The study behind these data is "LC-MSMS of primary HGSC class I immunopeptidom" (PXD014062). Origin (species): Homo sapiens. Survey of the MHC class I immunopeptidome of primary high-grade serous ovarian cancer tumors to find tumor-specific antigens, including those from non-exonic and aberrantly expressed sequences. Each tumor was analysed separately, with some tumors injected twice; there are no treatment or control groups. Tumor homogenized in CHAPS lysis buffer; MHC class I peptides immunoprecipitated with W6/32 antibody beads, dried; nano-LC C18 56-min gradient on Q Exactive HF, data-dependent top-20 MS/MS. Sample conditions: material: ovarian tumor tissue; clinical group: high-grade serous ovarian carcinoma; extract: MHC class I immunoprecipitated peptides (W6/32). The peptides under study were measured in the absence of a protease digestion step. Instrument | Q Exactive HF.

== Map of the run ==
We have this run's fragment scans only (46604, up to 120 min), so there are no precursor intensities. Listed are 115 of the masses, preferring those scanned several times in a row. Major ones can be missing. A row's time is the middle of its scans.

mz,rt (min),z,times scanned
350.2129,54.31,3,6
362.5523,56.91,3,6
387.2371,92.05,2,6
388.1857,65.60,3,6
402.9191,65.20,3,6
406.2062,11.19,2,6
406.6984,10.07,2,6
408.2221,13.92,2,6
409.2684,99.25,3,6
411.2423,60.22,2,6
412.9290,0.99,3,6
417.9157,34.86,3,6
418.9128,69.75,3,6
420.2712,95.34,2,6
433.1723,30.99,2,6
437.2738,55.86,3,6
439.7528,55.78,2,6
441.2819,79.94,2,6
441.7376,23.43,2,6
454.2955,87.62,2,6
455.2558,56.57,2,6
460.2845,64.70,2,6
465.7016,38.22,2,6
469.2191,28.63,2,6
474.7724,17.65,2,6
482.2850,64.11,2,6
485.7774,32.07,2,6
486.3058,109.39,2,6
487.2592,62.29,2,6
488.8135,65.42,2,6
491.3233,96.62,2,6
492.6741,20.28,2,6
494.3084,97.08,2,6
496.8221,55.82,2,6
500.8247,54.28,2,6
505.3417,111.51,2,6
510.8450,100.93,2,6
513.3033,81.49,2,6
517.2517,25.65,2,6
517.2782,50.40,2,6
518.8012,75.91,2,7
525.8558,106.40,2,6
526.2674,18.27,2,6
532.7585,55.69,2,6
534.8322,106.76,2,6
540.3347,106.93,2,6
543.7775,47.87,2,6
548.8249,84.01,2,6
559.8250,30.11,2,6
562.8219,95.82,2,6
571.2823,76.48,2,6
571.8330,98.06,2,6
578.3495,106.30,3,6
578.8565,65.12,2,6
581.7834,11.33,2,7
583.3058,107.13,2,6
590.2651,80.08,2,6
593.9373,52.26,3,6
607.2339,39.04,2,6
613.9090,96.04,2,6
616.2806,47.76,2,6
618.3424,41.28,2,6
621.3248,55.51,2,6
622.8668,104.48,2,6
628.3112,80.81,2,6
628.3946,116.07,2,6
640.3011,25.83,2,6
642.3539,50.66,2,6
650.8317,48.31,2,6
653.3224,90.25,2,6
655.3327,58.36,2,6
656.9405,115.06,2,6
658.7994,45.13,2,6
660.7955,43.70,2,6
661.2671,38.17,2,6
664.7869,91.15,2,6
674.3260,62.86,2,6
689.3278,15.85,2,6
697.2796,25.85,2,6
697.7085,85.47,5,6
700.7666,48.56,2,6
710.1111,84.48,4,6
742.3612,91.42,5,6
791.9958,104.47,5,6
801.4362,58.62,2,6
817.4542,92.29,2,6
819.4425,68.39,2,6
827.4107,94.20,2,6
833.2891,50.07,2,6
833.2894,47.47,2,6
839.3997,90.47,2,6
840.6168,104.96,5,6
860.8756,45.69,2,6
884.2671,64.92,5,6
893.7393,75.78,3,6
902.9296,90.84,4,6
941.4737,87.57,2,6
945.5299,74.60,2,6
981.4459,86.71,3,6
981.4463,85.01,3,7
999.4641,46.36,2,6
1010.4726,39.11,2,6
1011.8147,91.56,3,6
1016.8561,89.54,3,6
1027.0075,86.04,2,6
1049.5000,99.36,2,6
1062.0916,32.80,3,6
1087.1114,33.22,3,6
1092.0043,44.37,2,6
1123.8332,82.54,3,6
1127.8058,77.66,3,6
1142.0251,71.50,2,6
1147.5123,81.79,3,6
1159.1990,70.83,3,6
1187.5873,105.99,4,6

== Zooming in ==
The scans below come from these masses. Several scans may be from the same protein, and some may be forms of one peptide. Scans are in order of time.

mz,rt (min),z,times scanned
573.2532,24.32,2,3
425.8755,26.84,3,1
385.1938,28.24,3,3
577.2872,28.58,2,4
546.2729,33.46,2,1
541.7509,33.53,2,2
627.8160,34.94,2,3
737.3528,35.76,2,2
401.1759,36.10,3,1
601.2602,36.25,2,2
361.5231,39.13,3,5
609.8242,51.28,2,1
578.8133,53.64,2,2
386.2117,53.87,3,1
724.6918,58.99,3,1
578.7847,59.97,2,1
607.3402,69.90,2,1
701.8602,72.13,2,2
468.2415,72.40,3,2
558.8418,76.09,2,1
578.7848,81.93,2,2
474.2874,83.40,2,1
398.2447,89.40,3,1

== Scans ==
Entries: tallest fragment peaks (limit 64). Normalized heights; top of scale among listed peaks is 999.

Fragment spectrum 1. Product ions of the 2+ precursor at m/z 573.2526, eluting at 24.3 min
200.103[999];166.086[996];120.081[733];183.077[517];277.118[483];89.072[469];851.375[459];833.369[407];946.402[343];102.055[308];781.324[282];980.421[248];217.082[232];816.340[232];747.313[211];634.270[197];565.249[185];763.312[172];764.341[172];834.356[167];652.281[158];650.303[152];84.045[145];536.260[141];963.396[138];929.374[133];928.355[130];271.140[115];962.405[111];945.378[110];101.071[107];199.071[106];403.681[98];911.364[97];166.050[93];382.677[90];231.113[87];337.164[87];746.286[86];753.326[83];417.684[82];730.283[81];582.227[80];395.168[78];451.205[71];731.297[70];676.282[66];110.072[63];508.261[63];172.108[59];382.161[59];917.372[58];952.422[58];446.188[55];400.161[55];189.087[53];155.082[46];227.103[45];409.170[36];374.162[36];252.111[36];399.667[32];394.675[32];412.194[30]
ID: AQAQHNNSEF
Confidence in the match: very strong, 99%
Not ruled out: none found
Explained peaks:
200.103[999] [b2];166.086[996] [y1];120.081[733] [Imm-F];183.077[517] [b2-NH3];277.118[483] [y2-H2O];89.072[469] [?];851.375[459] [b8];833.369[407] [b8-H2O];946.402[343] [y8];102.055[308] [Imm-E];781.324[282] [?];980.421[248] [b9];217.082[232] [int(SE)];816.340[232] [?];747.313[211] [y6];634.270[197] [?];565.249[185] [?];763.312[172] [?];764.341[172] [b7];834.356[167] [b8-NH3];652.281[158] [?];650.303[152] [b6];84.045[145] [Imm-E-H2O];536.260[141] [b5];963.396[138] [b9-NH3];929.374[133] [y8-NH3];928.355[130] [?];271.140[115] [b3];962.405[111] [b9-H2O];945.378[110] [?];101.071[107] [Imm-Q];199.071[106] [int(SE-H2O)];403.681[98] [?];911.364[97] [?];166.050[93] [?];382.677[90] [b7++];231.113[87] [?];337.164[87] [int(AQH)];746.286[86] [?];753.326[83] [?];417.684[82] [b8-NH3++];730.283[81] [y6-NH3];582.227[80] [?];395.168[78] [?];451.205[71] [int(AQHN)];731.297[70] [?];676.282[66] [?];110.072[63] [Imm-H];508.261[63] [a5];172.108[59] [a2];382.161[59] [y3];917.372[58] [?];952.422[58] [a9];446.188[55] [?];400.161[55] [?];189.087[53] [int(SE-CO)];155.082[46] [?];227.103[45] [?];409.170[36] [?];374.162[36] [y6++];252.111[36] [int(HN)];399.667[32] [?];394.675[32] [?];412.194[30] [?]

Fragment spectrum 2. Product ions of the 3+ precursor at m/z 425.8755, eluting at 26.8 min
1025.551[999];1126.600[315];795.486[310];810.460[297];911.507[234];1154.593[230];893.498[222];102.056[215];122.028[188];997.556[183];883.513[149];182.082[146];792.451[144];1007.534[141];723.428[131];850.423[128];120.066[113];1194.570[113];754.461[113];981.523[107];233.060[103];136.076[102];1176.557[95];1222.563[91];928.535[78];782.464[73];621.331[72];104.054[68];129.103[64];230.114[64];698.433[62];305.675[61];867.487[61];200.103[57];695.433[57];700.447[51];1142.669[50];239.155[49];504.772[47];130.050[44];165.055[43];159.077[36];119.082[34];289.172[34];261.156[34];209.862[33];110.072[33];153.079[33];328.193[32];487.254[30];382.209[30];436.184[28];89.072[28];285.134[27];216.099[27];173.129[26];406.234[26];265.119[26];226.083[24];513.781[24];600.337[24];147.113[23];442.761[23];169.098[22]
ID: RPREALSTNEC
Confidence in the match: very strong, 99%
Not ruled out: none found
Explained peaks:
1025.551[999] [b9];1126.600[315] [a10];795.486[310] [?];810.460[297] [b7];911.507[234] [b8];1154.593[230] [b10];893.498[222] [b8-H2O];102.056[215] [Imm-E];122.028[188] [y1];997.556[183] [a9];883.513[149] [a8];182.082[146] [?];792.451[144] [b7-H2O];1007.534[141] [b9-H2O];723.428[131] [b6];850.423[128] [?];120.066[113] [?];1194.570[113] [?];754.461[113] [?];981.523[107] [?];233.060[103] [y2-H2O];136.076[102] [?];1176.557[95] [?];1222.563[91] [?];928.535[78] [?];782.464[73] [a7];621.331[72] [?];104.054[68] [?];129.103[64] [?];230.114[64] [?];698.433[62] [?];305.675[61] [b5++];867.487[61] [?];200.103[57] [?];695.433[57] [a6];700.447[51] [?];1142.669[50] [?];239.155[49] [?];504.772[47] [?];130.050[44] [?];165.055[43] [?];159.077[36] [?];119.082[34] [?];289.172[34] [?];261.156[34] [?];209.862[33] [?];110.072[33] [?];153.079[33] [?];328.193[32] [?];487.254[30] [?];382.209[30] [?];436.184[28] [?];89.072[28] [?];285.134[27] [?];216.099[27] [int(TN)];173.129[26] [?];406.234[26] [?];265.119[26] [?];226.083[24] [?];513.781[24] [?];600.337[24] [?];147.113[23] [?];442.761[23] [?];169.098[22] [?]

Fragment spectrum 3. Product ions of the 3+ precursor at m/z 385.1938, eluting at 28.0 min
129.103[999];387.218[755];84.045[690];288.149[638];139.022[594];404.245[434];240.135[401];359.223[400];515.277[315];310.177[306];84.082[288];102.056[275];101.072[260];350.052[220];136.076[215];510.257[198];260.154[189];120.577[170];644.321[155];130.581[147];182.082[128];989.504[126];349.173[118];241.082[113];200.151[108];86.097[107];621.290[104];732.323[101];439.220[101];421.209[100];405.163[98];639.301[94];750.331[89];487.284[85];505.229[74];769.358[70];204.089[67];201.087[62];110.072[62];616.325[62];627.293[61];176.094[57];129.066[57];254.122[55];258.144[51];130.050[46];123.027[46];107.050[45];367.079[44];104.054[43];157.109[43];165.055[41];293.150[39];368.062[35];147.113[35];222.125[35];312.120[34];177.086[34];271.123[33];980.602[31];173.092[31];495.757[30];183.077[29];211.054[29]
ID: RMVQEAEKY
Confidence in the match: very strong, 99%
Not ruled out: none found
Explained peaks:
129.103[999] [?];387.218[755] [b3];84.045[690] [Imm-E-H2O];288.149[638] [b2];139.022[594] [?];404.245[434] [?];240.135[401] [?];359.223[400] [a3];515.277[315] [b4];310.177[306] [y2];84.082[288] [Imm-K-NH3];102.056[275] [Imm-E];101.072[260] [Imm-Q];350.052[220] [?];136.076[215] [Imm-Y];510.257[198] [y4];260.154[189] [a2];120.577[170] [?];644.321[155] [b5];130.581[147] [?];182.082[128] [y1];989.504[126] [?];349.173[118] [b6-H2O++];241.082[113] [?];200.151[108] [?];86.097[107] [?];621.290[104] [y5-H2O];732.323[101] [?];439.220[101] [y3];421.209[100] [y3-H2O];405.163[98] [?];639.301[94] [y5];750.331[89] [y6-NH3];487.284[85] [a4];505.229[74] [?];769.358[70] [?];204.089[67] [?];201.087[62] [?];110.072[62] [?];616.325[62] [a5];627.293[61] [b5-NH3];176.094[57] [?];129.066[57] [?];254.122[55] [?];258.144[51] [b4++];130.050[46] [?];123.027[46] [?];107.050[45] [?];367.079[44] [?];104.054[43] [Imm-M];157.109[43] [?];165.055[41] [?];293.150[39] [y2-NH3];368.062[35] [?];147.113[35] [?];222.125[35] [?];312.120[34] [?];177.086[34] [?];271.123[33] [b2-NH3];980.602[31] [?];173.092[31] [?];495.757[30] [?];183.077[29] [?];211.054[29] [?]

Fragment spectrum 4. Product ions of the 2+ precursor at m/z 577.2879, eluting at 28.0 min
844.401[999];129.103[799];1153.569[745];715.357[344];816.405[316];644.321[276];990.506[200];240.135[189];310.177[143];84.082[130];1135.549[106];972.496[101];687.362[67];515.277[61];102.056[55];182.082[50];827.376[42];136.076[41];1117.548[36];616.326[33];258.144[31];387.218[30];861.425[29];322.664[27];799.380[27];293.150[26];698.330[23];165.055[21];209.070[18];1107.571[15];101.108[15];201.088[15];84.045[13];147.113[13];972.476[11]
Same neutral mass as scan 3, in a different charge state and at about the same time. Shared peaks include scan 3's b3, b4, b4++, b5, y1 and y2.
ID: RMVQEAEKY
Confidence in the match: very strong, 99%
Not ruled out: none found
Explained peaks:
844.401[999] [b7];129.103[799] [?];1153.569[745] [precursor];715.357[344] [b6];816.405[316] [a7];644.321[276] [b5];990.506[200] [?];240.135[189] [?];310.177[143] [y2];84.082[130] [Imm-K-NH3];1135.549[106] [?];972.496[101] [b8];687.362[67] [a6];515.277[61] [b4];102.056[55] [Imm-E];182.082[50] [y1];827.376[42] [b7-NH3];136.076[41] [Imm-Y];1117.548[36] [?];616.326[33] [a5];258.144[31] [b4++];387.218[30] [b3];861.425[29] [?];322.664[27] [b5++];799.380[27] [?];293.150[26] [y2-NH3];698.330[23] [b6-NH3];165.055[21] [?];209.070[18] [?];1107.571[15] [?];101.108[15] [Imm-K];201.088[15] [int(EA)];84.045[13] [Imm-E-H2O];147.113[13] [?];972.476[11] [?]

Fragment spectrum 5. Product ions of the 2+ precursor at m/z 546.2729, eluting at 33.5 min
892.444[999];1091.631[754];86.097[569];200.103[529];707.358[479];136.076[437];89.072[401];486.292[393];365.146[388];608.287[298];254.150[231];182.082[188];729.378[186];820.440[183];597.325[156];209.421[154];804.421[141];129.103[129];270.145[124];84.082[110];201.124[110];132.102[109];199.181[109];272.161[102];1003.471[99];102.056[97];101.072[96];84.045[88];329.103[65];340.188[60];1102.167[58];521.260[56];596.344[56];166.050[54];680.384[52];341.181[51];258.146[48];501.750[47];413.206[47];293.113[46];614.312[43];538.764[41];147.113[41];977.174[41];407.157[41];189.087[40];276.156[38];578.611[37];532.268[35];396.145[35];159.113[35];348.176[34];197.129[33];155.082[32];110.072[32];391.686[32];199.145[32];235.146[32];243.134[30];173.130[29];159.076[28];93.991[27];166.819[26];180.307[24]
ID: AQYDQPLEK
Confidence in the match: very strong, 99%
Not ruled out: none found
Explained peaks:
892.444[999] [y7];1091.631[754] [?];86.097[569] [Imm-L/I];200.103[529] [b2];707.358[479] [?];136.076[437] [Imm-Y];89.072[401] [?];486.292[393] [y4];365.146[388] [?];608.287[298] [?];254.150[231] [?];182.082[188] [?];729.378[186] [y6];820.440[183] [?];597.325[156] [y5-NH3];209.421[154] [?];804.421[141] [?];129.103[129] [y1-H2O];270.145[124] [?];84.082[110] [Imm-K-NH3];201.124[110] [?];132.102[109] [?];199.181[109] [?];272.161[102] [?];1003.471[99] [y8-NH3];102.056[97] [Imm-E];101.072[96] [Imm-Q];84.045[88] [Imm-E-H2O];329.103[65] [?];340.188[60] [int(PLE)];1102.167[58] [?];521.260[56] [?];596.344[56] [y5-H2O];166.050[54] [?];680.384[52] [?];341.181[51] [?];258.146[48] [y2-H2O];501.750[47] [y8-H2O++];413.206[47] [?];293.113[46] [?];614.312[43] [?];538.764[41] [?];147.113[41] [y1];977.174[41] [?];407.157[41] [int(QYD)];189.087[40] [?];276.156[38] [y2];578.611[37] [?];532.268[35] [?];396.145[35] [?];159.113[35] [?];348.176[34] [?];197.129[33] [?];155.082[32] [?];110.072[32] [?];391.686[32] [?];199.145[32] [?];235.146[32] [?];243.134[30] [?];173.130[29] [?];159.076[28] [?];93.991[27] [?];166.819[26] [?];180.307[24] [?]
Looks chimeric with: GTIIVSGSTEK [z=2] - b2 159.08, b3 272.16, y5 521.26, y6 608.29, y7 707.36, y8 820.44

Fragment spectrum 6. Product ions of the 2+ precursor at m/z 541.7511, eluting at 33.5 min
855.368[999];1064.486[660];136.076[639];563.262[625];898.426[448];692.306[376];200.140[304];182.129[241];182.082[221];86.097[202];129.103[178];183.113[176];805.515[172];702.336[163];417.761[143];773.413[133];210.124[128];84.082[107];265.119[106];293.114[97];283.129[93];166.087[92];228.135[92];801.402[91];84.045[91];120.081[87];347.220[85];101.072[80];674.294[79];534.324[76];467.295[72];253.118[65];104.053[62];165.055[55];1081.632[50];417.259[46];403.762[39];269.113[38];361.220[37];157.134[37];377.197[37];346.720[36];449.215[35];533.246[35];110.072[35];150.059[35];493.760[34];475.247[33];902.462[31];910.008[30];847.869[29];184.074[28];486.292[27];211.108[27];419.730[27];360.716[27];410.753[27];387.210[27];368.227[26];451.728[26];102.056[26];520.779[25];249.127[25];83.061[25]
ID: QVYEGERAM
Confidence in the match: very strong, 99%
Not ruled out: none found
Explained peaks:
855.368[999] [y7];1064.486[660] [?];136.076[639] [Imm-Y];563.262[625] [y5];898.426[448] [?];692.306[376] [y6];200.140[304] [a2];182.129[241] [?];182.082[221] [?];86.097[202] [?];129.103[178] [?];183.113[176] [?];805.515[172] [?];702.336[163] [?];417.761[143] [?];773.413[133] [?];210.124[128] [b2-H2O];84.082[107] [?];265.119[106] [int(YE-CO)];293.114[97] [int(YE)];283.129[93] [?];166.087[92] [?];228.135[92] [b2];801.402[91] [?];84.045[91] [Imm-E-H2O];120.081[87] [?];347.220[85] [?];101.072[80] [a1];674.294[79] [y6-H2O];534.324[76] [?];467.295[72] [?];253.118[65] [?];104.053[62] [Imm-M];165.055[55] [?];1081.632[50] [?];417.259[46] [?];403.762[39] [?];269.113[38] [?];361.220[37] [?];157.134[37] [?];377.197[37] [y3];346.720[36] [?];449.215[35] [?];533.246[35] [?];110.072[35] [?];150.059[35] [y1];493.760[34] [?];475.247[33] [?];902.462[31] [?];910.008[30] [?];847.869[29] [?];184.074[28] [?];486.292[27] [?];211.108[27] [b2-NH3];419.730[27] [?];360.716[27] [?];410.753[27] [?];387.210[27] [?];368.227[26] [?];451.728[26] [?];102.056[26] [Imm-E];520.779[25] [?];249.127[25] [?];83.061[25] [?]

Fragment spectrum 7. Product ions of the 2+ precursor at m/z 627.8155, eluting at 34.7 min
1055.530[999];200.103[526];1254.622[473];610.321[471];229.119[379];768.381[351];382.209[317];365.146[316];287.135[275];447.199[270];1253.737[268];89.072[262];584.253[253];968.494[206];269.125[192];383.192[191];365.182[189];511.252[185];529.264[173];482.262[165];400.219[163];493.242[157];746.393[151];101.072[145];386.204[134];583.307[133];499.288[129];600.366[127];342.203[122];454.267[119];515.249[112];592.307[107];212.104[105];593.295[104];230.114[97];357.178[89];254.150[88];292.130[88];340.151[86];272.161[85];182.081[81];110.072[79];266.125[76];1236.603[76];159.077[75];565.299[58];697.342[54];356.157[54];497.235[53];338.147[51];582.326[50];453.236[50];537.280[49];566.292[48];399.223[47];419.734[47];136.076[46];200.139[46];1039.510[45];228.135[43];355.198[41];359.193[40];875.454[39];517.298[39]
ID: AQSSIALHHQY
Confidence in the match: very strong, 99%
Not ruled out: none found
Explained peaks:
1055.530[999] [y9];200.103[526] [b2];1254.622[473] [precursor];610.321[471] [?];229.119[379] [?];768.381[351] [y6];382.209[317] [?];365.146[316] [?];287.135[275] [b3];447.199[270] [y3];1253.737[268] [?];89.072[262] [?];584.253[253] [y4];968.494[206] [y8];269.125[192] [b3-H2O];383.192[191] [?];365.182[189] [?];511.252[185] [?];529.264[173] [?];482.262[165] [?];400.219[163] [?];493.242[157] [?];746.393[151] [?];101.072[145] [Imm-Q];386.204[134] [?];583.307[133] [?];499.288[129] [?];600.366[127] [?];342.203[122] [?];454.267[119] [?];515.249[112] [?];592.307[107] [?];212.104[105] [?];593.295[104] [?];230.114[97] [?];357.178[89] [?];254.150[88] [int(SIA-H2O)];292.130[88] [y2-H2O];340.151[86] [?];272.161[85] [int(SIA)];182.081[81] [y1];110.072[79] [Imm-H];266.125[76] [?];1236.603[76] [?];159.077[75] [?];565.299[58] [?];697.342[54] [y5];356.157[54] [b4-H2O];497.235[53] [?];338.147[51] [?];582.326[50] [?];453.236[50] [?];537.280[49] [b10++];566.292[48] [?];399.223[47] [?];419.734[47] [?];136.076[46] [Imm-Y];200.139[46] [?];1039.510[45] [?];228.135[43] [?];355.198[41] [?];359.193[40] [int(SSIA)];875.454[39] [?];517.298[39] [?]

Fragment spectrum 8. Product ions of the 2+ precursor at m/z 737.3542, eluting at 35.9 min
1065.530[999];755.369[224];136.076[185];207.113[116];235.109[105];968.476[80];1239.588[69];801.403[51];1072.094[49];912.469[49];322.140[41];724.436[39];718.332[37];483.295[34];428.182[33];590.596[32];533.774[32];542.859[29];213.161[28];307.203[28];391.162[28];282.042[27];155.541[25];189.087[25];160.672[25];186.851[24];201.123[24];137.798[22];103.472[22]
ID: FSSSSWKRVSSSE
Confidence in the match: moderate, 70%
Not ruled out: other (very weak, 30%)
Explained peaks:
1065.530[999] [b9];755.369[224] [?];136.076[185] [?];207.113[116] [a2];235.109[105] [b2];968.476[80] [?];1239.588[69] [b11];801.403[51] [?];1072.094[49] [?];912.469[49] [?];322.140[41] [b3];724.436[39] [?];718.332[37] [?];483.295[34] [?];428.182[33] [?];590.596[32] [?];533.774[32] [?];542.859[29] [?];213.161[28] [?];307.203[28] [?];391.162[28] [b4-H2O];282.042[27] [?];155.541[25] [?];189.087[25] [?];160.672[25] [?];186.851[24] [?];201.123[24] [?];137.798[22] [?];103.472[22] [?]

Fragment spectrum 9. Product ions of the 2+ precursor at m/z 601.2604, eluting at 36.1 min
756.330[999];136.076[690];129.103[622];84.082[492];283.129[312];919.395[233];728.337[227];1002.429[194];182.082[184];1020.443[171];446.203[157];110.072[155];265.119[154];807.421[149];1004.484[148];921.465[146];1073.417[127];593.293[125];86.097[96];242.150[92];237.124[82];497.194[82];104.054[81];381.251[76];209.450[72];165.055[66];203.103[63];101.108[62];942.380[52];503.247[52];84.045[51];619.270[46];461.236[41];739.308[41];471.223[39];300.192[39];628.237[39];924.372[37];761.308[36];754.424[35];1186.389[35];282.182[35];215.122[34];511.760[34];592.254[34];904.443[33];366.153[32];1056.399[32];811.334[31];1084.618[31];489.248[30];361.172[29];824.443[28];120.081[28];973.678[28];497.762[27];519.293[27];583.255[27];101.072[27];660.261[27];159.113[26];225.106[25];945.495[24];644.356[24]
ID: KMMNGGHYTY
Confidence in the match: very strong, 99%
Not ruled out: none found
Explained peaks:
756.330[999] [b7];136.076[690] [Imm-Y];129.103[622] [?];84.082[492] [Imm-K-NH3];283.129[312] [y2];919.395[233] [b8];728.337[227] [a7];1002.429[194] [b9-H2O];182.082[184] [y1];1020.443[171] [b9];446.203[157] [?];110.072[155] [Imm-H];265.119[154] [y2-H2O];807.421[149] [?];1004.484[148] [?];921.465[146] [?];1073.417[127] [y9];593.293[125] [?];86.097[96] [?];242.150[92] [?];237.124[82] [?];497.194[82] [?];104.054[81] [Imm-M];381.251[76] [?];209.450[72] [?];165.055[66] [?];203.103[63] [?];101.108[62] [a1];942.380[52] [y8];503.247[52] [?];84.045[51] [?];619.270[46] [b6];461.236[41] [?];739.308[41] [b7-NH3];471.223[39] [?];300.192[39] [?];628.237[39] [?];924.372[37] [y8-H2O];761.308[36] [?];754.424[35] [?];1186.389[35] [?];282.182[35] [?];215.122[34] [?];511.760[34] [?];592.254[34] [precursor-H2O++];904.443[33] [?];366.153[32] [int(NGGH)];1056.399[32] [y9-NH3];811.334[31] [y7];1084.618[31] [?];489.248[30] [?];361.172[29] [?];824.443[28] [?];120.081[28] [?];973.678[28] [?];497.762[27] [?];519.293[27] [?];583.255[27] [y4];101.072[27] [?];660.261[27] [?];159.113[26] [?];225.106[25] [?];945.495[24] [?];644.356[24] [?]

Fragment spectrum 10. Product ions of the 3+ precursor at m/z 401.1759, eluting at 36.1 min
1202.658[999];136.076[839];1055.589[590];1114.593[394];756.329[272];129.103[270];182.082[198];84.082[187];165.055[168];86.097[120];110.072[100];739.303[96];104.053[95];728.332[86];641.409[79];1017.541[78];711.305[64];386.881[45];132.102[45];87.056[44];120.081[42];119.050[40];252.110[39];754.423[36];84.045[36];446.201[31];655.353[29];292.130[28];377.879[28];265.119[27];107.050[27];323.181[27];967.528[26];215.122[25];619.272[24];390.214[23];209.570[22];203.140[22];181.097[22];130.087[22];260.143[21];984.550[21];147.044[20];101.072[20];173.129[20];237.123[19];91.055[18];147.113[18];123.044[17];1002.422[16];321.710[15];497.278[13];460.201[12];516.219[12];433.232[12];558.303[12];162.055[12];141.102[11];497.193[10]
The same neutral mass as scan 9, at another charge and at about the same time. Recurring here: scan 9's b6, b7 and y1.
ID: KMMNGGHYTY
Confidence in the match: very strong, 99%
Not ruled out: none found
Explained peaks:
1202.658[999] [?];136.076[839] [Imm-Y];1055.589[590] [?];1114.593[394] [?];756.329[272] [b7];129.103[270] [?];182.082[198] [y1];84.082[187] [Imm-K-NH3];165.055[168] [?];86.097[120] [?];110.072[100] [Imm-H];739.303[96] [b7-NH3];104.053[95] [Imm-M];728.332[86] [a7];641.409[79] [?];1017.541[78] [?];711.305[64] [?];386.881[45] [?];132.102[45] [?];87.056[44] [Imm-N];120.081[42] [?];119.050[40] [?];252.110[39] [int(GGH)];754.423[36] [?];84.045[36] [?];446.201[31] [?];655.353[29] [?];292.130[28] [y4++];377.879[28] [?];265.119[27] [y2-H2O];107.050[27] [?];323.181[27] [?];967.528[26] [?];215.122[25] [?];619.272[24] [b6];390.214[23] [?];209.570[22] [?];203.140[22] [?];181.097[22] [?];130.087[22] [?];260.143[21] [b2];984.550[21] [?];147.044[20] [?];101.072[20] [?];173.129[20] [?];237.123[19] [?];91.055[18] [?];147.113[18] [?];123.044[17] [?];1002.422[16] [b9-H2O];321.710[15] [?];497.278[13] [?];460.201[12] [b8++];516.219[12] [?];433.232[12] [?];558.303[12] [?];162.055[12] [?];141.102[11] [?];497.193[10] [?]

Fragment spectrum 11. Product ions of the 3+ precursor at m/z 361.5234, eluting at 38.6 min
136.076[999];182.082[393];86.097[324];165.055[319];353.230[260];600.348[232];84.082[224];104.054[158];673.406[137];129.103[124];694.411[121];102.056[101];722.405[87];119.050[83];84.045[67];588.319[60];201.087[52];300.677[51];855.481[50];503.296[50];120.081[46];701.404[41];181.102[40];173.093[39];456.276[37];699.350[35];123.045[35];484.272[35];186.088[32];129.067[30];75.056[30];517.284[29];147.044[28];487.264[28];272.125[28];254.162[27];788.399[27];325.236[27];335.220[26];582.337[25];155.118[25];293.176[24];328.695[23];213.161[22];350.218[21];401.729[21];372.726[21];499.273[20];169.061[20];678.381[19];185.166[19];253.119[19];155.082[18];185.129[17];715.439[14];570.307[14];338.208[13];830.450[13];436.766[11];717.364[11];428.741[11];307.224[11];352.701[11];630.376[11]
ID: KMKEIAEAY
Confidence in the match: very strong, 99%
Not ruled out: none found
Explained peaks:
136.076[999] [Imm-Y];182.082[393] [y1];86.097[324] [Imm-L/I];165.055[319] [?];353.230[260] [?];600.348[232] [?];84.082[224] [Imm-K-NH3];104.054[158] [Imm-M];673.406[137] [a6];129.103[124] [?];694.411[121] [?];102.056[101] [Imm-E];722.405[87] [?];119.050[83] [?];84.045[67] [Imm-E-H2O];588.319[60] [?];201.087[52] [int(AE)];300.677[51] [?];855.481[50] [?];503.296[50] [?];120.081[46] [?];701.404[41] [b6];181.102[40] [?];173.093[39] [int(AE-CO)];456.276[37] [?];699.350[35] [?];123.045[35] [?];484.272[35] [?];186.088[32] [?];129.067[30] [?];75.056[30] [?];517.284[29] [b4];147.044[28] [?];487.264[28] [?];272.125[28] [int(AEA)];254.162[27] [?];788.399[27] [?];325.236[27] [?];335.220[26] [?];582.337[25] [?];155.118[25] [?];293.176[24] [?];328.695[23] [?];213.161[22] [?];350.218[21] [?];401.729[21] [?];372.726[21] [?];499.273[20] [b4-H2O];169.061[20] [?];678.381[19] [?];185.166[19] [?];253.119[19] [y2];155.082[18] [?];185.129[17] [int(IA)];715.439[14] [?];570.307[14] [?];338.208[13] [?];830.450[13] [b7];436.766[11] [?];717.364[11] [?];428.741[11] [?];307.224[11] [?];352.701[11] [?];630.376[11] [b5]

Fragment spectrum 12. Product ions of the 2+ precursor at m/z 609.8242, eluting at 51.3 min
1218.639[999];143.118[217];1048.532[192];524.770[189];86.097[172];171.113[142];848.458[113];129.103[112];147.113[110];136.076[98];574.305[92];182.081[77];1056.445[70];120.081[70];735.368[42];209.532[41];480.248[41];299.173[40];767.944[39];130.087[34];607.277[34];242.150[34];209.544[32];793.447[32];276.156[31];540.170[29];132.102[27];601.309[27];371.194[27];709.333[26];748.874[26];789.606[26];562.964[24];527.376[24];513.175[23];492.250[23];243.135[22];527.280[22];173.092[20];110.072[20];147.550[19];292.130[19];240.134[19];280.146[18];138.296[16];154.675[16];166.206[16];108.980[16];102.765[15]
ID: AVAELKDCIEK
Confidence in the match: very strong, 99%
Not ruled out: none found
Explained peaks:
1218.639[999] [precursor];143.118[217] [a2];1048.532[192] [y9];524.770[189] [y9++];86.097[172] [Imm-L/I];171.113[142] [b2];848.458[113] [y7];129.103[112] [y1-H2O];147.113[110] [y1];136.076[98] [?];574.305[92] [y10++];182.081[77] [?];1056.445[70] [?];120.081[70] [?];735.368[42] [y6];209.532[41] [?];480.248[41] [y8-H2O++];299.173[40] [?];767.944[39] [?];130.087[34] [y1-NH3];607.277[34] [y5];242.150[34] [b3];209.544[32] [?];793.447[32] [?];276.156[31] [y2];540.170[29] [?];132.102[27] [?];601.309[27] [precursor-NH3++];371.194[27] [b4];709.333[26] [?];748.874[26] [?];789.606[26] [?];562.964[24] [?];527.376[24] [?];513.175[23] [?];492.250[23] [y4];243.135[22] [int(EL)];527.280[22] [?];173.092[20] [?];110.072[20] [?];147.550[19] [?];292.130[19] [?];240.134[19] [?];280.146[18] [?];138.296[16] [?];154.675[16] [?];166.206[16] [?];108.980[16] [?];102.765[15] [?]

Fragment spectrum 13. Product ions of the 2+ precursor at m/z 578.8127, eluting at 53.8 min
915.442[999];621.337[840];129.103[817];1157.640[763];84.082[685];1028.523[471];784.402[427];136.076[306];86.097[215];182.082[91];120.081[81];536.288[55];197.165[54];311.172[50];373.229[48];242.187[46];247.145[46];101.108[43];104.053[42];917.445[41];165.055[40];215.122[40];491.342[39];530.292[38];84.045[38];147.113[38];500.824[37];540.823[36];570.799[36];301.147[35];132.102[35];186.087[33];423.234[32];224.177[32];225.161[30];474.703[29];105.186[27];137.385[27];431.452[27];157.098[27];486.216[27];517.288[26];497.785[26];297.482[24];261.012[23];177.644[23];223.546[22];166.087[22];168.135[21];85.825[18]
ID: KLMYPVSRY
Confidence in the match: very strong, 99%
Not ruled out: none found
Explained peaks:
915.442[999] [y7];621.337[840] [y5];129.103[817] [?];1157.640[763] [?];84.082[685] [Imm-K-NH3];1028.523[471] [y8];784.402[427] [y6];136.076[306] [Imm-Y];86.097[215] [Imm-L/I];182.082[91] [y1];120.081[81] [?];536.288[55] [b4];197.165[54] [?];311.172[50] [y5++];373.229[48] [b3];242.187[46] [b2];247.145[46] [?];101.108[43] [a1];104.053[42] [Imm-M];917.445[41] [?];165.055[40] [?];215.122[40] [?];491.342[39] [?];530.292[38] [?];84.045[38] [?];147.113[38] [?];500.824[37] [?];540.823[36] [?];570.799[36] [?];301.147[35] [?];132.102[35] [?];186.087[33] [?];423.234[32] [?];224.177[32] [b2-H2O];225.161[30] [b2-NH3];474.703[29] [?];105.186[27] [?];137.385[27] [?];431.452[27] [?];157.098[27] [?];486.216[27] [?];517.288[26] [?];497.785[26] [?];297.482[24] [?];261.012[23] [?];177.644[23] [?];223.546[22] [?];166.087[22] [?];168.135[21] [?];85.825[18] [?]

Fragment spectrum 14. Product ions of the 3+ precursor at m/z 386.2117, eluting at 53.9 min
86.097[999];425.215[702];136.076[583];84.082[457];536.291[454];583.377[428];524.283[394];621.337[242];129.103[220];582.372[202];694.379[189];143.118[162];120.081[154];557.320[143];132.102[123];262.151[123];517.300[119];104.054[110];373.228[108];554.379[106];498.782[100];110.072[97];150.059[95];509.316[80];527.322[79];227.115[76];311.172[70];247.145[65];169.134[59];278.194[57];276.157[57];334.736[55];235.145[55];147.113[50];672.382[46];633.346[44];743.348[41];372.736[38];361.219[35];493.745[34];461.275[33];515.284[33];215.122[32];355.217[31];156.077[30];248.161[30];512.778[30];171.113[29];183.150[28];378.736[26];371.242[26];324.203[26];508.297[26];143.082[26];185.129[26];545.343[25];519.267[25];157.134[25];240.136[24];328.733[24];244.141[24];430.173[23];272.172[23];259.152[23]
Same neutral mass as scan 13, in a different charge state and at about the same time. Shared peaks include scan 13's b3, b4, y5 and y5++.
ID: KLMYPVSRY
Confidence in the match: very strong, 98%
Not ruled out: none found
Explained peaks:
86.097[999] [Imm-L/I];425.215[702] [y3];136.076[583] [Imm-Y];84.082[457] [Imm-K-NH3];536.291[454] [b4];583.377[428] [?];524.283[394] [y4];621.337[242] [y5];129.103[220] [?];582.372[202] [?];694.379[189] [?];143.118[162] [?];120.081[154] [?];557.320[143] [?];132.102[123] [?];262.151[123] [?];517.300[119] [?];104.054[110] [Imm-M];373.228[108] [b3];554.379[106] [?];498.782[100] [?];110.072[97] [?];150.059[95] [?];509.316[80] [?];527.322[79] [?];227.115[76] [?];311.172[70] [y5++];247.145[65] [?];169.134[59] [?];278.194[57] [?];276.157[57] [?];334.736[55] [?];235.145[55] [?];147.113[50] [?];672.382[46] [?];633.346[44] [b5];743.348[41] [?];372.736[38] [?];361.219[35] [?];493.745[34] [?];461.275[33] [?];515.284[33] [?];215.122[32] [?];355.217[31] [b3-H2O];156.077[30] [?];248.161[30] [?];512.778[30] [?];171.113[29] [?];183.150[28] [?];378.736[26] [?];371.242[26] [?];324.203[26] [?];508.297[26] [a4];143.082[26] [?];185.129[26] [?];545.343[25] [?];519.267[25] [b4-NH3];157.134[25] [?];240.136[24] [?];328.733[24] [?];244.141[24] [int(SR)];430.173[23] [?];272.172[23] [?];259.152[23] [?]

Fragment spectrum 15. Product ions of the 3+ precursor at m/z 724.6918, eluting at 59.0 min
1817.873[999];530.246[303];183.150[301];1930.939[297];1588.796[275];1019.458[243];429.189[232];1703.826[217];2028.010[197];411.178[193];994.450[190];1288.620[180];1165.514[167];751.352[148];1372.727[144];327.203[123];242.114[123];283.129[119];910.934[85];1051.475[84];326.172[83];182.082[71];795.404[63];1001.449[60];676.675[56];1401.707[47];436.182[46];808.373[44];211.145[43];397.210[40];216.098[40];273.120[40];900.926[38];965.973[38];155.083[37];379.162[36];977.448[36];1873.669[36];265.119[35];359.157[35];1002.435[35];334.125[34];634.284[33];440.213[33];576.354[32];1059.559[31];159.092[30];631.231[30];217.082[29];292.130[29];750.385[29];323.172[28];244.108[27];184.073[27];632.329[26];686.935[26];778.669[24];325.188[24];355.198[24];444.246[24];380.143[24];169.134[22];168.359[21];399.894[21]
ID: SGPINDTDANPRYKIPVEAD
Confidence in the match: strong, 90%
Not ruled out: none found
Explained peaks:
1817.873[999] [y16];530.246[303] [y5];183.150[301] [int(PI-CO)];1930.939[297] [y17];1588.796[275] [y14];1019.458[243] [?];429.189[232] [?];1703.826[217] [y15];2028.010[197] [y18];411.178[193] [?];994.450[190] [?];1288.620[180] [?];1165.514[167] [?];751.352[148] [?];1372.727[144] [y12];327.203[123] [a4];242.114[123] [b3];283.129[119] [?];910.934[85] [?];1051.475[84] [?];326.172[83] [int(PVE)];182.082[71] [?];795.404[63] [?];1001.449[60] [?];676.675[56] [y18+++];1401.707[47] [?];436.182[46] [?];808.373[44] [?];211.145[43] [int(PI)];397.210[40] [int(PVEA)];216.098[40] [?];273.120[40] [?];900.926[38] [y16-NH3++];965.973[38] [y17++];155.083[37] [int(GP)];379.162[36] [?];977.448[36] [?];1873.669[36] [?];265.119[35] [?];359.157[35] [?];1002.435[35] [?];334.125[34] [y3];634.284[33] [?];440.213[33] [int(PIND)];576.354[32] [?];1059.559[31] [?];159.092[30] [?];631.231[30] [?];217.082[29] [int(DT)];292.130[29] [?];750.385[29] [?];323.172[28] [?];244.108[27] [?];184.073[27] [?];632.329[26] [?];686.935[26] [?];778.669[24] [?];325.188[24] [int(PIN)];355.198[24] [b4];444.246[24] [?];380.143[24] [?];169.134[22] [?];168.359[21] [?];399.894[21] [?]

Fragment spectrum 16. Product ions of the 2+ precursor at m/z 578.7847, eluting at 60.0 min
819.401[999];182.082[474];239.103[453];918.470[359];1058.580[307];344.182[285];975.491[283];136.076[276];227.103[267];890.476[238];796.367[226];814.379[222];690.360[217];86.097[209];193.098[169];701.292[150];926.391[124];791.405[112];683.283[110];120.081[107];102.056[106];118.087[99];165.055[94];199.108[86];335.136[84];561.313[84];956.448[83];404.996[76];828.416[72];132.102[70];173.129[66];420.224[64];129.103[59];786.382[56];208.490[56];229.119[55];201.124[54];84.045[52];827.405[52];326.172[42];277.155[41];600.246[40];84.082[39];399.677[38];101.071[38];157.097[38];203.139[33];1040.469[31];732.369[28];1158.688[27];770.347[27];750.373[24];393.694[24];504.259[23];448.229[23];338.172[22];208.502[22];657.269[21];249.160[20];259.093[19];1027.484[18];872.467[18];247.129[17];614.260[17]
ID: RQYLEEVGY
Confidence in the match: very strong, 99%
Not ruled out: none found
Explained peaks:
819.401[999] [b6];182.082[474] [y1];239.103[453] [y2];918.470[359] [b7];1058.580[307] [?];344.182[285] [?];975.491[283] [b8];136.076[276] [Imm-Y];227.103[267] [?];890.476[238] [a7];796.367[226] [?];814.379[222] [?];690.360[217] [b5];86.097[209] [Imm-L/I];193.098[169] [?];701.292[150] [?];926.391[124] [?];791.405[112] [a6];683.283[110] [?];120.081[107] [?];102.056[106] [Imm-E];118.087[99] [?];165.055[94] [?];199.108[86] [?];335.136[84] [?];561.313[84] [b4];956.448[83] [?];404.996[76] [?];828.416[72] [?];132.102[70] [?];173.129[66] [?];420.224[64] [?];129.103[59] [int(VG-CO)];786.382[56] [?];208.490[56] [?];229.119[55] [int(EV)];201.124[54] [int(EV-CO)];84.045[52] [Imm-E-H2O];827.405[52] [?];326.172[42] [?];277.155[41] [int(YL)];600.246[40] [?];84.082[39] [?];399.677[38] [?];101.071[38] [Imm-Q];157.097[38] [int(VG)];203.139[33] [?];1040.469[31] [?];732.369[28] [?];1158.688[27] [?];770.347[27] [?];750.373[24] [?];393.694[24] [?];504.259[23] [?];448.229[23] [b3];338.172[22] [y3];208.502[22] [?];657.269[21] [?];249.160[20] [int(YL-CO)];259.093[19] [int(EE)];1027.484[18] [?];872.467[18] [?];247.129[17] [?];614.260[17] [?]

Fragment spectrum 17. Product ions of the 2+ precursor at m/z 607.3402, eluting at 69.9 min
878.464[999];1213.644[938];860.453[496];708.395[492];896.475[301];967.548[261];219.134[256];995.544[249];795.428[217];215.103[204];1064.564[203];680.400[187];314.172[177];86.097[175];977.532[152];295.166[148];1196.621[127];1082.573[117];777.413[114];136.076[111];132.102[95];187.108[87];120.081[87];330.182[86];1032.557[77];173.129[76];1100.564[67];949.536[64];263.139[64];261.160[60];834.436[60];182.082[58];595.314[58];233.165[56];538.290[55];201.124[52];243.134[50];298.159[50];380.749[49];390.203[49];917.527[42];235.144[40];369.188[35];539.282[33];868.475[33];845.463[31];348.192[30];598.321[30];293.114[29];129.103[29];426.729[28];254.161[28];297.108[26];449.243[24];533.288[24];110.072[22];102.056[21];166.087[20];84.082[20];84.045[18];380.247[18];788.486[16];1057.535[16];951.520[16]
ID: RPFHGISTVSL
Confidence in the match: very strong, 99%
Not ruled out: none found
Explained peaks:
878.464[999] [b8-H2O];1213.644[938] [?];860.453[496] [?];708.395[492] [b6];896.475[301] [b8];967.548[261] [a9];219.134[256] [y2];995.544[249] [b9];795.428[217] [b7];215.103[204] [?];1064.564[203] [b10-H2O];680.400[187] [a6];314.172[177] [?];86.097[175] [Imm-L/I];977.532[152] [b9-H2O];295.166[148] [?];1196.621[127] [?];1082.573[117] [b10];777.413[114] [b7-H2O];136.076[111] [?];132.102[95] [y1];187.108[87] [int(VS)];120.081[87] [Imm-F];330.182[86] [?];1032.557[77] [?];173.129[76] [?];1100.564[67] [?];949.536[64] [?];263.139[64] [?];261.160[60] [?];834.436[60] [?];182.082[58] [?];595.314[58] [b5];233.165[56] [?];538.290[55] [b4];201.124[52] [y2-H2O];243.134[50] [?];298.159[50] [b5++];380.749[49] [?];390.203[49] [?];917.527[42] [?];235.144[40] [?];369.188[35] [?];539.282[33] [?];868.475[33] [a8];845.463[31] [?];348.192[30] [?];598.321[30] [?];293.114[29] [?];129.103[29] [?];426.729[28] [?];254.161[28] [b2];297.108[26] [?];449.243[24] [?];533.288[24] [?];110.072[22] [Imm-H];102.056[21] [?];166.087[20] [?];84.082[20] [?];84.045[18] [?];380.247[18] [?];788.486[16] [?];1057.535[16] [?];951.520[16] [?]

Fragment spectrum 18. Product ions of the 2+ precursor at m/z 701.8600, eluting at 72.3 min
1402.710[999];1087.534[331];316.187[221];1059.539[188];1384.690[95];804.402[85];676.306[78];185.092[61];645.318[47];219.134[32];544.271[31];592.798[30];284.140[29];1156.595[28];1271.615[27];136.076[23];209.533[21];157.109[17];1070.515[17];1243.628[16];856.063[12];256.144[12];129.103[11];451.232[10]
ID: RPYGSDKPWPSL
Confidence in the match: very strong, 99%
Not ruled out: none found
Explained peaks:
1402.710[999] [precursor];1087.534[331] [b9];316.187[221] [y3];1059.539[188] [a9];1384.690[95] [?];804.402[85] [b7];676.306[78] [b6];185.092[61] [?];645.318[47] [?];219.134[32] [y2];544.271[31] [b9++];592.798[30] [b10++];284.140[29] [?];1156.595[28] [?];1271.615[27] [b11];136.076[23] [Imm-Y];209.533[21] [?];157.109[17] [?];1070.515[17] [b9-NH3];1243.628[16] [a11];856.063[12] [?];256.144[12] [?];129.103[11] [?];451.232[10] [b8++]

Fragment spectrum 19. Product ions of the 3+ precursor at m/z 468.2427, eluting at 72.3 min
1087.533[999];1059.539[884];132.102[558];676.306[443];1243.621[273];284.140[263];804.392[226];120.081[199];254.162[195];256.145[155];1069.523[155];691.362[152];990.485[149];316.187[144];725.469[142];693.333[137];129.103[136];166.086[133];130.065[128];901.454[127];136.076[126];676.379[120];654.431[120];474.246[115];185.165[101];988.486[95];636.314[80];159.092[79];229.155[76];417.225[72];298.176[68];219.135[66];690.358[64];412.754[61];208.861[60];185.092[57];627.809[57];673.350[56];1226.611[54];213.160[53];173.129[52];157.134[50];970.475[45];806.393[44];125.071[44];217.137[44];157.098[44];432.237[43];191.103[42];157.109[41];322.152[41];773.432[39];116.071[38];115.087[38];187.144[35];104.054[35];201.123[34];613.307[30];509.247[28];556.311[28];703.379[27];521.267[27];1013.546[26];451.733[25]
Same neutral mass as scan 18, at another charge and at about the same time. Recurring here: scan 18's b6, b9, y2 and y3.
ID: RPYGSDKPWPSL
Confidence in the match: very strong, 99%
Not ruled out: none found
Explained peaks:
1087.533[999] [b9];1059.539[884] [a9];132.102[558] [y1];676.306[443] [b6];1243.621[273] [?];284.140[263] [int(PW)];804.392[226] [?];120.081[199] [?];254.162[195] [b2];256.145[155] [int(PW-CO)];1069.523[155] [b9-H2O];691.362[152] [?];990.485[149] [?];316.187[144] [y3];725.469[142] [?];693.333[137] [?];129.103[136] [?];166.086[133] [?];130.065[128] [?];901.454[127] [b8];136.076[126] [Imm-Y];676.379[120] [?];654.431[120] [?];474.246[115] [b4];185.165[101] [?];988.486[95] [?];636.314[80] [b11++];159.092[79] [Imm-W];229.155[76] [?];417.225[72] [b3];298.176[68] [y3-H2O];219.135[66] [y2];690.358[64] [?];412.754[61] [?];208.861[60] [?];185.092[57] [int(PS)];627.809[57] [?];673.350[56] [?];1226.611[54] [?];213.160[53] [?];173.129[52] [?];157.134[50] [?];970.475[45] [?];806.393[44] [?];125.071[44] [?];217.137[44] [?];157.098[44] [int(PS-CO)];432.237[43] [?];191.103[42] [?];157.109[41] [?];322.152[41] [?];773.432[39] [?];116.071[38] [?];115.087[38] [?];187.144[35] [?];104.054[35] [?];201.123[34] [y2-H2O];613.307[30] [?];509.247[28] [?];556.311[28] [?];703.379[27] [?];521.267[27] [?];1013.546[26] [?];451.733[25] [?]

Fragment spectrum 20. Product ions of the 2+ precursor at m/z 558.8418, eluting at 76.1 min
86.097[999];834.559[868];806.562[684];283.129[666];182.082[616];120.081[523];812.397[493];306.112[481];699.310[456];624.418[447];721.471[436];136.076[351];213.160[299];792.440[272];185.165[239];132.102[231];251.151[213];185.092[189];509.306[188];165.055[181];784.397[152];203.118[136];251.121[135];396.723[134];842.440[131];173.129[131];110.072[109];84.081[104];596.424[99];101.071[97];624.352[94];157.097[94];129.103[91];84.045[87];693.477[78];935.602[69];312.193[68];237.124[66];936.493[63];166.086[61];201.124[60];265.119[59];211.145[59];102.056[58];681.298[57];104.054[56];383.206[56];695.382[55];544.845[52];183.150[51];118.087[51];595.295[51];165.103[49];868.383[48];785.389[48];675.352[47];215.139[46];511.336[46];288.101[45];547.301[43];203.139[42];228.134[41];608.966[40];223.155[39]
ID: ILRQLPITY
Confidence in the match: very strong, 99%
Not ruled out: none found
Explained peaks:
86.097[999] [Imm-L/I];834.559[868] [b7];806.562[684] [a7];283.129[666] [y2];182.082[616] [y1];120.081[523] [?];812.397[493] [?];306.112[481] [?];699.310[456] [?];624.418[447] [b5];721.471[436] [b6];136.076[351] [Imm-Y];213.160[299] [?];792.440[272] [?];185.165[239] [?];132.102[231] [?];251.151[213] [?];185.092[189] [?];509.306[188] [?];165.055[181] [?];784.397[152] [?];203.118[136] [?];251.121[135] [?];396.723[134] [?];842.440[131] [?];173.129[131] [?];110.072[109] [?];84.081[104] [?];596.424[99] [a5];101.071[97] [Imm-Q];624.352[94] [?];157.097[94] [?];129.103[91] [?];84.045[87] [Imm-Q-NH3];693.477[78] [a6];935.602[69] [b8];312.193[68] [int(PIT)];237.124[66] [?];936.493[63] [?];166.086[61] [?];201.124[60] [?];265.119[59] [y2-H2O];211.145[59] [?];102.056[58] [?];681.298[57] [?];104.054[56] [?];383.206[56] [?];695.382[55] [?];544.845[52] [?];183.150[51] [?];118.087[51] [?];595.295[51] [?];165.103[49] [?];868.383[48] [?];785.389[48] [?];675.352[47] [?];215.139[46] [?];511.336[46] [b4];288.101[45] [?];547.301[43] [?];203.139[42] [?];228.134[41] [?];608.966[40] [?];223.155[39] [?]

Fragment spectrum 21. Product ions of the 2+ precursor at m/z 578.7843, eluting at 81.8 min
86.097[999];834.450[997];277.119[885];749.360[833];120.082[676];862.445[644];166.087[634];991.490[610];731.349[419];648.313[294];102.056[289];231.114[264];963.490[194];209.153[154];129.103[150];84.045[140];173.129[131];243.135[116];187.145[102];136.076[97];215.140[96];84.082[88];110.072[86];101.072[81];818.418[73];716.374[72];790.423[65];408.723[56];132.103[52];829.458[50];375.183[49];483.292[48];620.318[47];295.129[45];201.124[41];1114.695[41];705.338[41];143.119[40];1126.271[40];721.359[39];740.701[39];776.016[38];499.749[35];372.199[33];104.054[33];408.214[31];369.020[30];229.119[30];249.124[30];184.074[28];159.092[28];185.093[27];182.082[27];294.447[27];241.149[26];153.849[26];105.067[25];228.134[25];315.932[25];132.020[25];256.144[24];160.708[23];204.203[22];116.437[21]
ID: SQRFETIEF
Confidence in the match: very strong, 98%
Not ruled out: none found
Explained peaks:
86.097[999] [Imm-L/I];834.450[997] [a7];277.119[885] [y2-H2O];749.360[833] [b6];120.082[676] [Imm-F];862.445[644] [b7];166.087[634] [y1];991.490[610] [b8];731.349[419] [b6-H2O];648.313[294] [b5];102.056[289] [Imm-E];231.114[264] [?];963.490[194] [a8];209.153[154] [?];129.103[150] [?];84.045[140] [Imm-E-H2O];173.129[131] [?];243.135[116] [int(IE)];187.145[102] [int(TI-CO)];136.076[97] [?];215.140[96] [int(TI)];84.082[88] [?];110.072[86] [?];101.072[81] [Imm-Q];818.418[73] [?];716.374[72] [?];790.423[65] [?];408.723[56] [?];132.103[52] [?];829.458[50] [?];375.183[49] [b6++];483.292[48] [?];620.318[47] [a5];295.129[45] [y2];201.124[41] [?];1114.695[41] [?];705.338[41] [?];143.119[40] [?];1126.271[40] [?];721.359[39] [?];740.701[39] [?];776.016[38] [?];499.749[35] [?];372.199[33] [b3];104.054[33] [?];408.214[31] [y3];369.020[30] [?];229.119[30] [?];249.124[30] [?];184.074[28] [?];159.092[28] [?];185.093[27] [?];182.082[27] [?];294.447[27] [?];241.149[26] [?];153.849[26] [?];105.067[25] [?];228.134[25] [?];315.932[25] [?];132.020[25] [?];256.144[24] [?];160.708[23] [?];204.203[22] [?];116.437[21] [?]

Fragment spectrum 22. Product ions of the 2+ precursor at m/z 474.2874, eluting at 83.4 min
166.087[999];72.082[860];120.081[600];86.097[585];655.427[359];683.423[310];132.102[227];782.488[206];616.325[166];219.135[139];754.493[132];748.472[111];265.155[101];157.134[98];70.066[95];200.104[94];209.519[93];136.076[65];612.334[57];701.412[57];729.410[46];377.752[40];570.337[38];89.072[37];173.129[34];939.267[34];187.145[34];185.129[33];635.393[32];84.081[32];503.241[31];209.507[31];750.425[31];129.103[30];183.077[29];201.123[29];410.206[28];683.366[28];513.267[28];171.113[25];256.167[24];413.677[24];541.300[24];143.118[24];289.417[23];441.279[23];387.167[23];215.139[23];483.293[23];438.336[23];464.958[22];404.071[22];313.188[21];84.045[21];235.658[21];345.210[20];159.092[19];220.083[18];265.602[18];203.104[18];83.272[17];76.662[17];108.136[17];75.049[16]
ID: AQLRTLVF
Confidence in the match: very strong, 98%
Not ruled out: none found
Explained peaks:
166.087[999] [y1];72.082[860] [Imm-V];120.081[600] [Imm-F];86.097[585] [Imm-L/I];655.427[359] [a6];683.423[310] [b6];132.102[227] [?];782.488[206] [b7];616.325[166] [?];219.135[139] [?];754.493[132] [a7];748.472[111] [y6];265.155[101] [y2];157.134[98] [?];70.066[95] [?];200.104[94] [b2];209.519[93] [?];136.076[65] [?];612.334[57] [?];701.412[57] [?];729.410[46] [?];377.752[40] [?];570.337[38] [b5];89.072[37] [?];173.129[34] [?];939.267[34] [?];187.145[34] [int(TL-CO)];185.129[33] [?];635.393[32] [y5];84.081[32] [?];503.241[31] [?];209.507[31] [?];750.425[31] [?];129.103[30] [?];183.077[29] [b2-NH3];201.123[29] [?];410.206[28] [?];683.366[28] [?];513.267[28] [?];171.113[25] [?];256.167[24] [?];413.677[24] [?];541.300[24] [?];143.118[24] [?];289.417[23] [?];441.279[23] [?];387.167[23] [?];215.139[23] [int(TL)];483.293[23] [?];438.336[23] [?];464.958[22] [?];404.071[22] [?];313.188[21] [b3];84.045[21] [Imm-Q-NH3];235.658[21] [?];345.210[20] [?];159.092[19] [?];220.083[18] [?];265.602[18] [?];203.104[18] [?];83.272[17] [?];76.662[17] [?];108.136[17] [?];75.049[16] [?]

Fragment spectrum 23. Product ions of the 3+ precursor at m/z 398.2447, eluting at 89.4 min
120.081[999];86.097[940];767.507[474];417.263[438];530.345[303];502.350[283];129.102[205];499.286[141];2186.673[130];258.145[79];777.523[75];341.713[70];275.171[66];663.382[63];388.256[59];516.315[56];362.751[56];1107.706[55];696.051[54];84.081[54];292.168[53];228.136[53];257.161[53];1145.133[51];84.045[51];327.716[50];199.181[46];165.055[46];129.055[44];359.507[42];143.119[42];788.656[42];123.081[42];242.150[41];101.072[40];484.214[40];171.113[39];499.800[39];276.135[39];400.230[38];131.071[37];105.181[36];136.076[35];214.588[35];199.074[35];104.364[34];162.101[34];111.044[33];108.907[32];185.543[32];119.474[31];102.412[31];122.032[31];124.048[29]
ID: RLFLFQIQK
Confidence in the match: very strong, 99%
Not ruled out: none found
Explained peaks:
120.081[999] [Imm-F];86.097[940] [Imm-L/I];767.507[474] [?];417.263[438] [b3];530.345[303] [b4];502.350[283] [a4];129.102[205] [y1-H2O];499.286[141] [y4-NH3];2186.673[130] [?];258.145[79] [y2-NH3];777.523[75] [?];341.713[70] [?];275.171[66] [y2];663.382[63] [y5];388.256[59] [y3];516.315[56] [y4];362.751[56] [?];1107.706[55] [?];696.051[54] [?];84.081[54] [Imm-K-NH3];292.168[53] [?];228.136[53] [?];257.161[53] [b4-NH3++];1145.133[51] [?];84.045[51] [Imm-Q-NH3];327.716[50] [?];199.181[46] [?];165.055[46] [?];129.055[44] [?];359.507[42] [?];143.119[42] [?];788.656[42] [?];123.081[42] [?];242.150[41] [int(QI)];101.072[40] [Imm-Q];484.214[40] [?];171.113[39] [?];499.800[39] [?];276.135[39] [int(FQ)];400.230[38] [b3-NH3];131.071[37] [?];105.181[36] [?];136.076[35] [?];214.588[35] [?];199.074[35] [?];104.364[34] [?];162.101[34] [?];111.044[33] [?];108.907[32] [?];185.543[32] [?];119.474[31] [?];102.412[31] [?];122.032[31] [?];124.048[29] [?]

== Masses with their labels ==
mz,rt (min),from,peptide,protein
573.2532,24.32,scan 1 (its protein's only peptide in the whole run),AQAQHNNSEF,AIDA (rests on one peptide)
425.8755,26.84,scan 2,RPREALSTNEC,AGPS
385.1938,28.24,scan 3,RMVQEAEKY,HSPA8 (or a close relative)
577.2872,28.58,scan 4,RMVQEAEKY,HSPA8 (or a close relative)
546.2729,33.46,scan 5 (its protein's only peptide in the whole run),AQYDQPLEK,AKAP10 (rests on one peptide)
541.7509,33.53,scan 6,QVYEGERAM,HSPA8 (or a close relative)
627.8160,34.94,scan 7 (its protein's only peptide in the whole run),AQSSIALHHQY,GON4L (or a close relative) (rests on one peptide)
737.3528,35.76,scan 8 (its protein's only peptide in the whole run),FSSSSWKRVSSSE (uncertain),"HEATR6, if the peptide is right (rests on one peptide)"
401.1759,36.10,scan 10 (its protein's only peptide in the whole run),KMMNGGHYTY,PARK7 (rests on one peptide)
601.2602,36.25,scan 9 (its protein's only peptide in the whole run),KMMNGGHYTY,PARK7 (rests on one peptide)
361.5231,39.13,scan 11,KMKEIAEAY,HSPA8 (or a close relative)
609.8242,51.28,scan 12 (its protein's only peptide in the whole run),AVAELKDCIEK,RWDD2B (rests on one peptide)
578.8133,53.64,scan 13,KLMYPVSRY,PIK3R3
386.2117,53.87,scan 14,KLMYPVSRY,PIK3R3
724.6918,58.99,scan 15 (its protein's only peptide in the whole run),SGPINDTDANPRYKIPVEAD,CASP7 (rests on one peptide)
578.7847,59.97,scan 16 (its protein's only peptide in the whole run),RQYLEEVGY,STRN4 (rests on one peptide)
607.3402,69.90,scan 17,RPFHGISTVSL,DENND4C
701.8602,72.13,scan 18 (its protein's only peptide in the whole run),RPYGSDKPWPSL,NKAP (rests on one peptide)
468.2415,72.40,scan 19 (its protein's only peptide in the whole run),RPYGSDKPWPSL,NKAP (rests on one peptide)
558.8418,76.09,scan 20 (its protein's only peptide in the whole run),ILRQLPITY,PHC3 (rests on one peptide)
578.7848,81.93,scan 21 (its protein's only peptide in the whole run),SQRFETIEF,PTPRS (rests on one peptide)
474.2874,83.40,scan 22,AQLRTLVF,ARHGAP29
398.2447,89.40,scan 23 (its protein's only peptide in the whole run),RLFLFQIQK,ZFTRAF1 (rests on one peptide)

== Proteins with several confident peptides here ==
- Scans 3, 4, 6 and 11: 3 peptides of Heat shock cognate 71 kDa protein (HSPA8, P11142). These scans cover residues 126-134, 441-449 and 517-525 of its 646 residues. Each could also come from a close relative.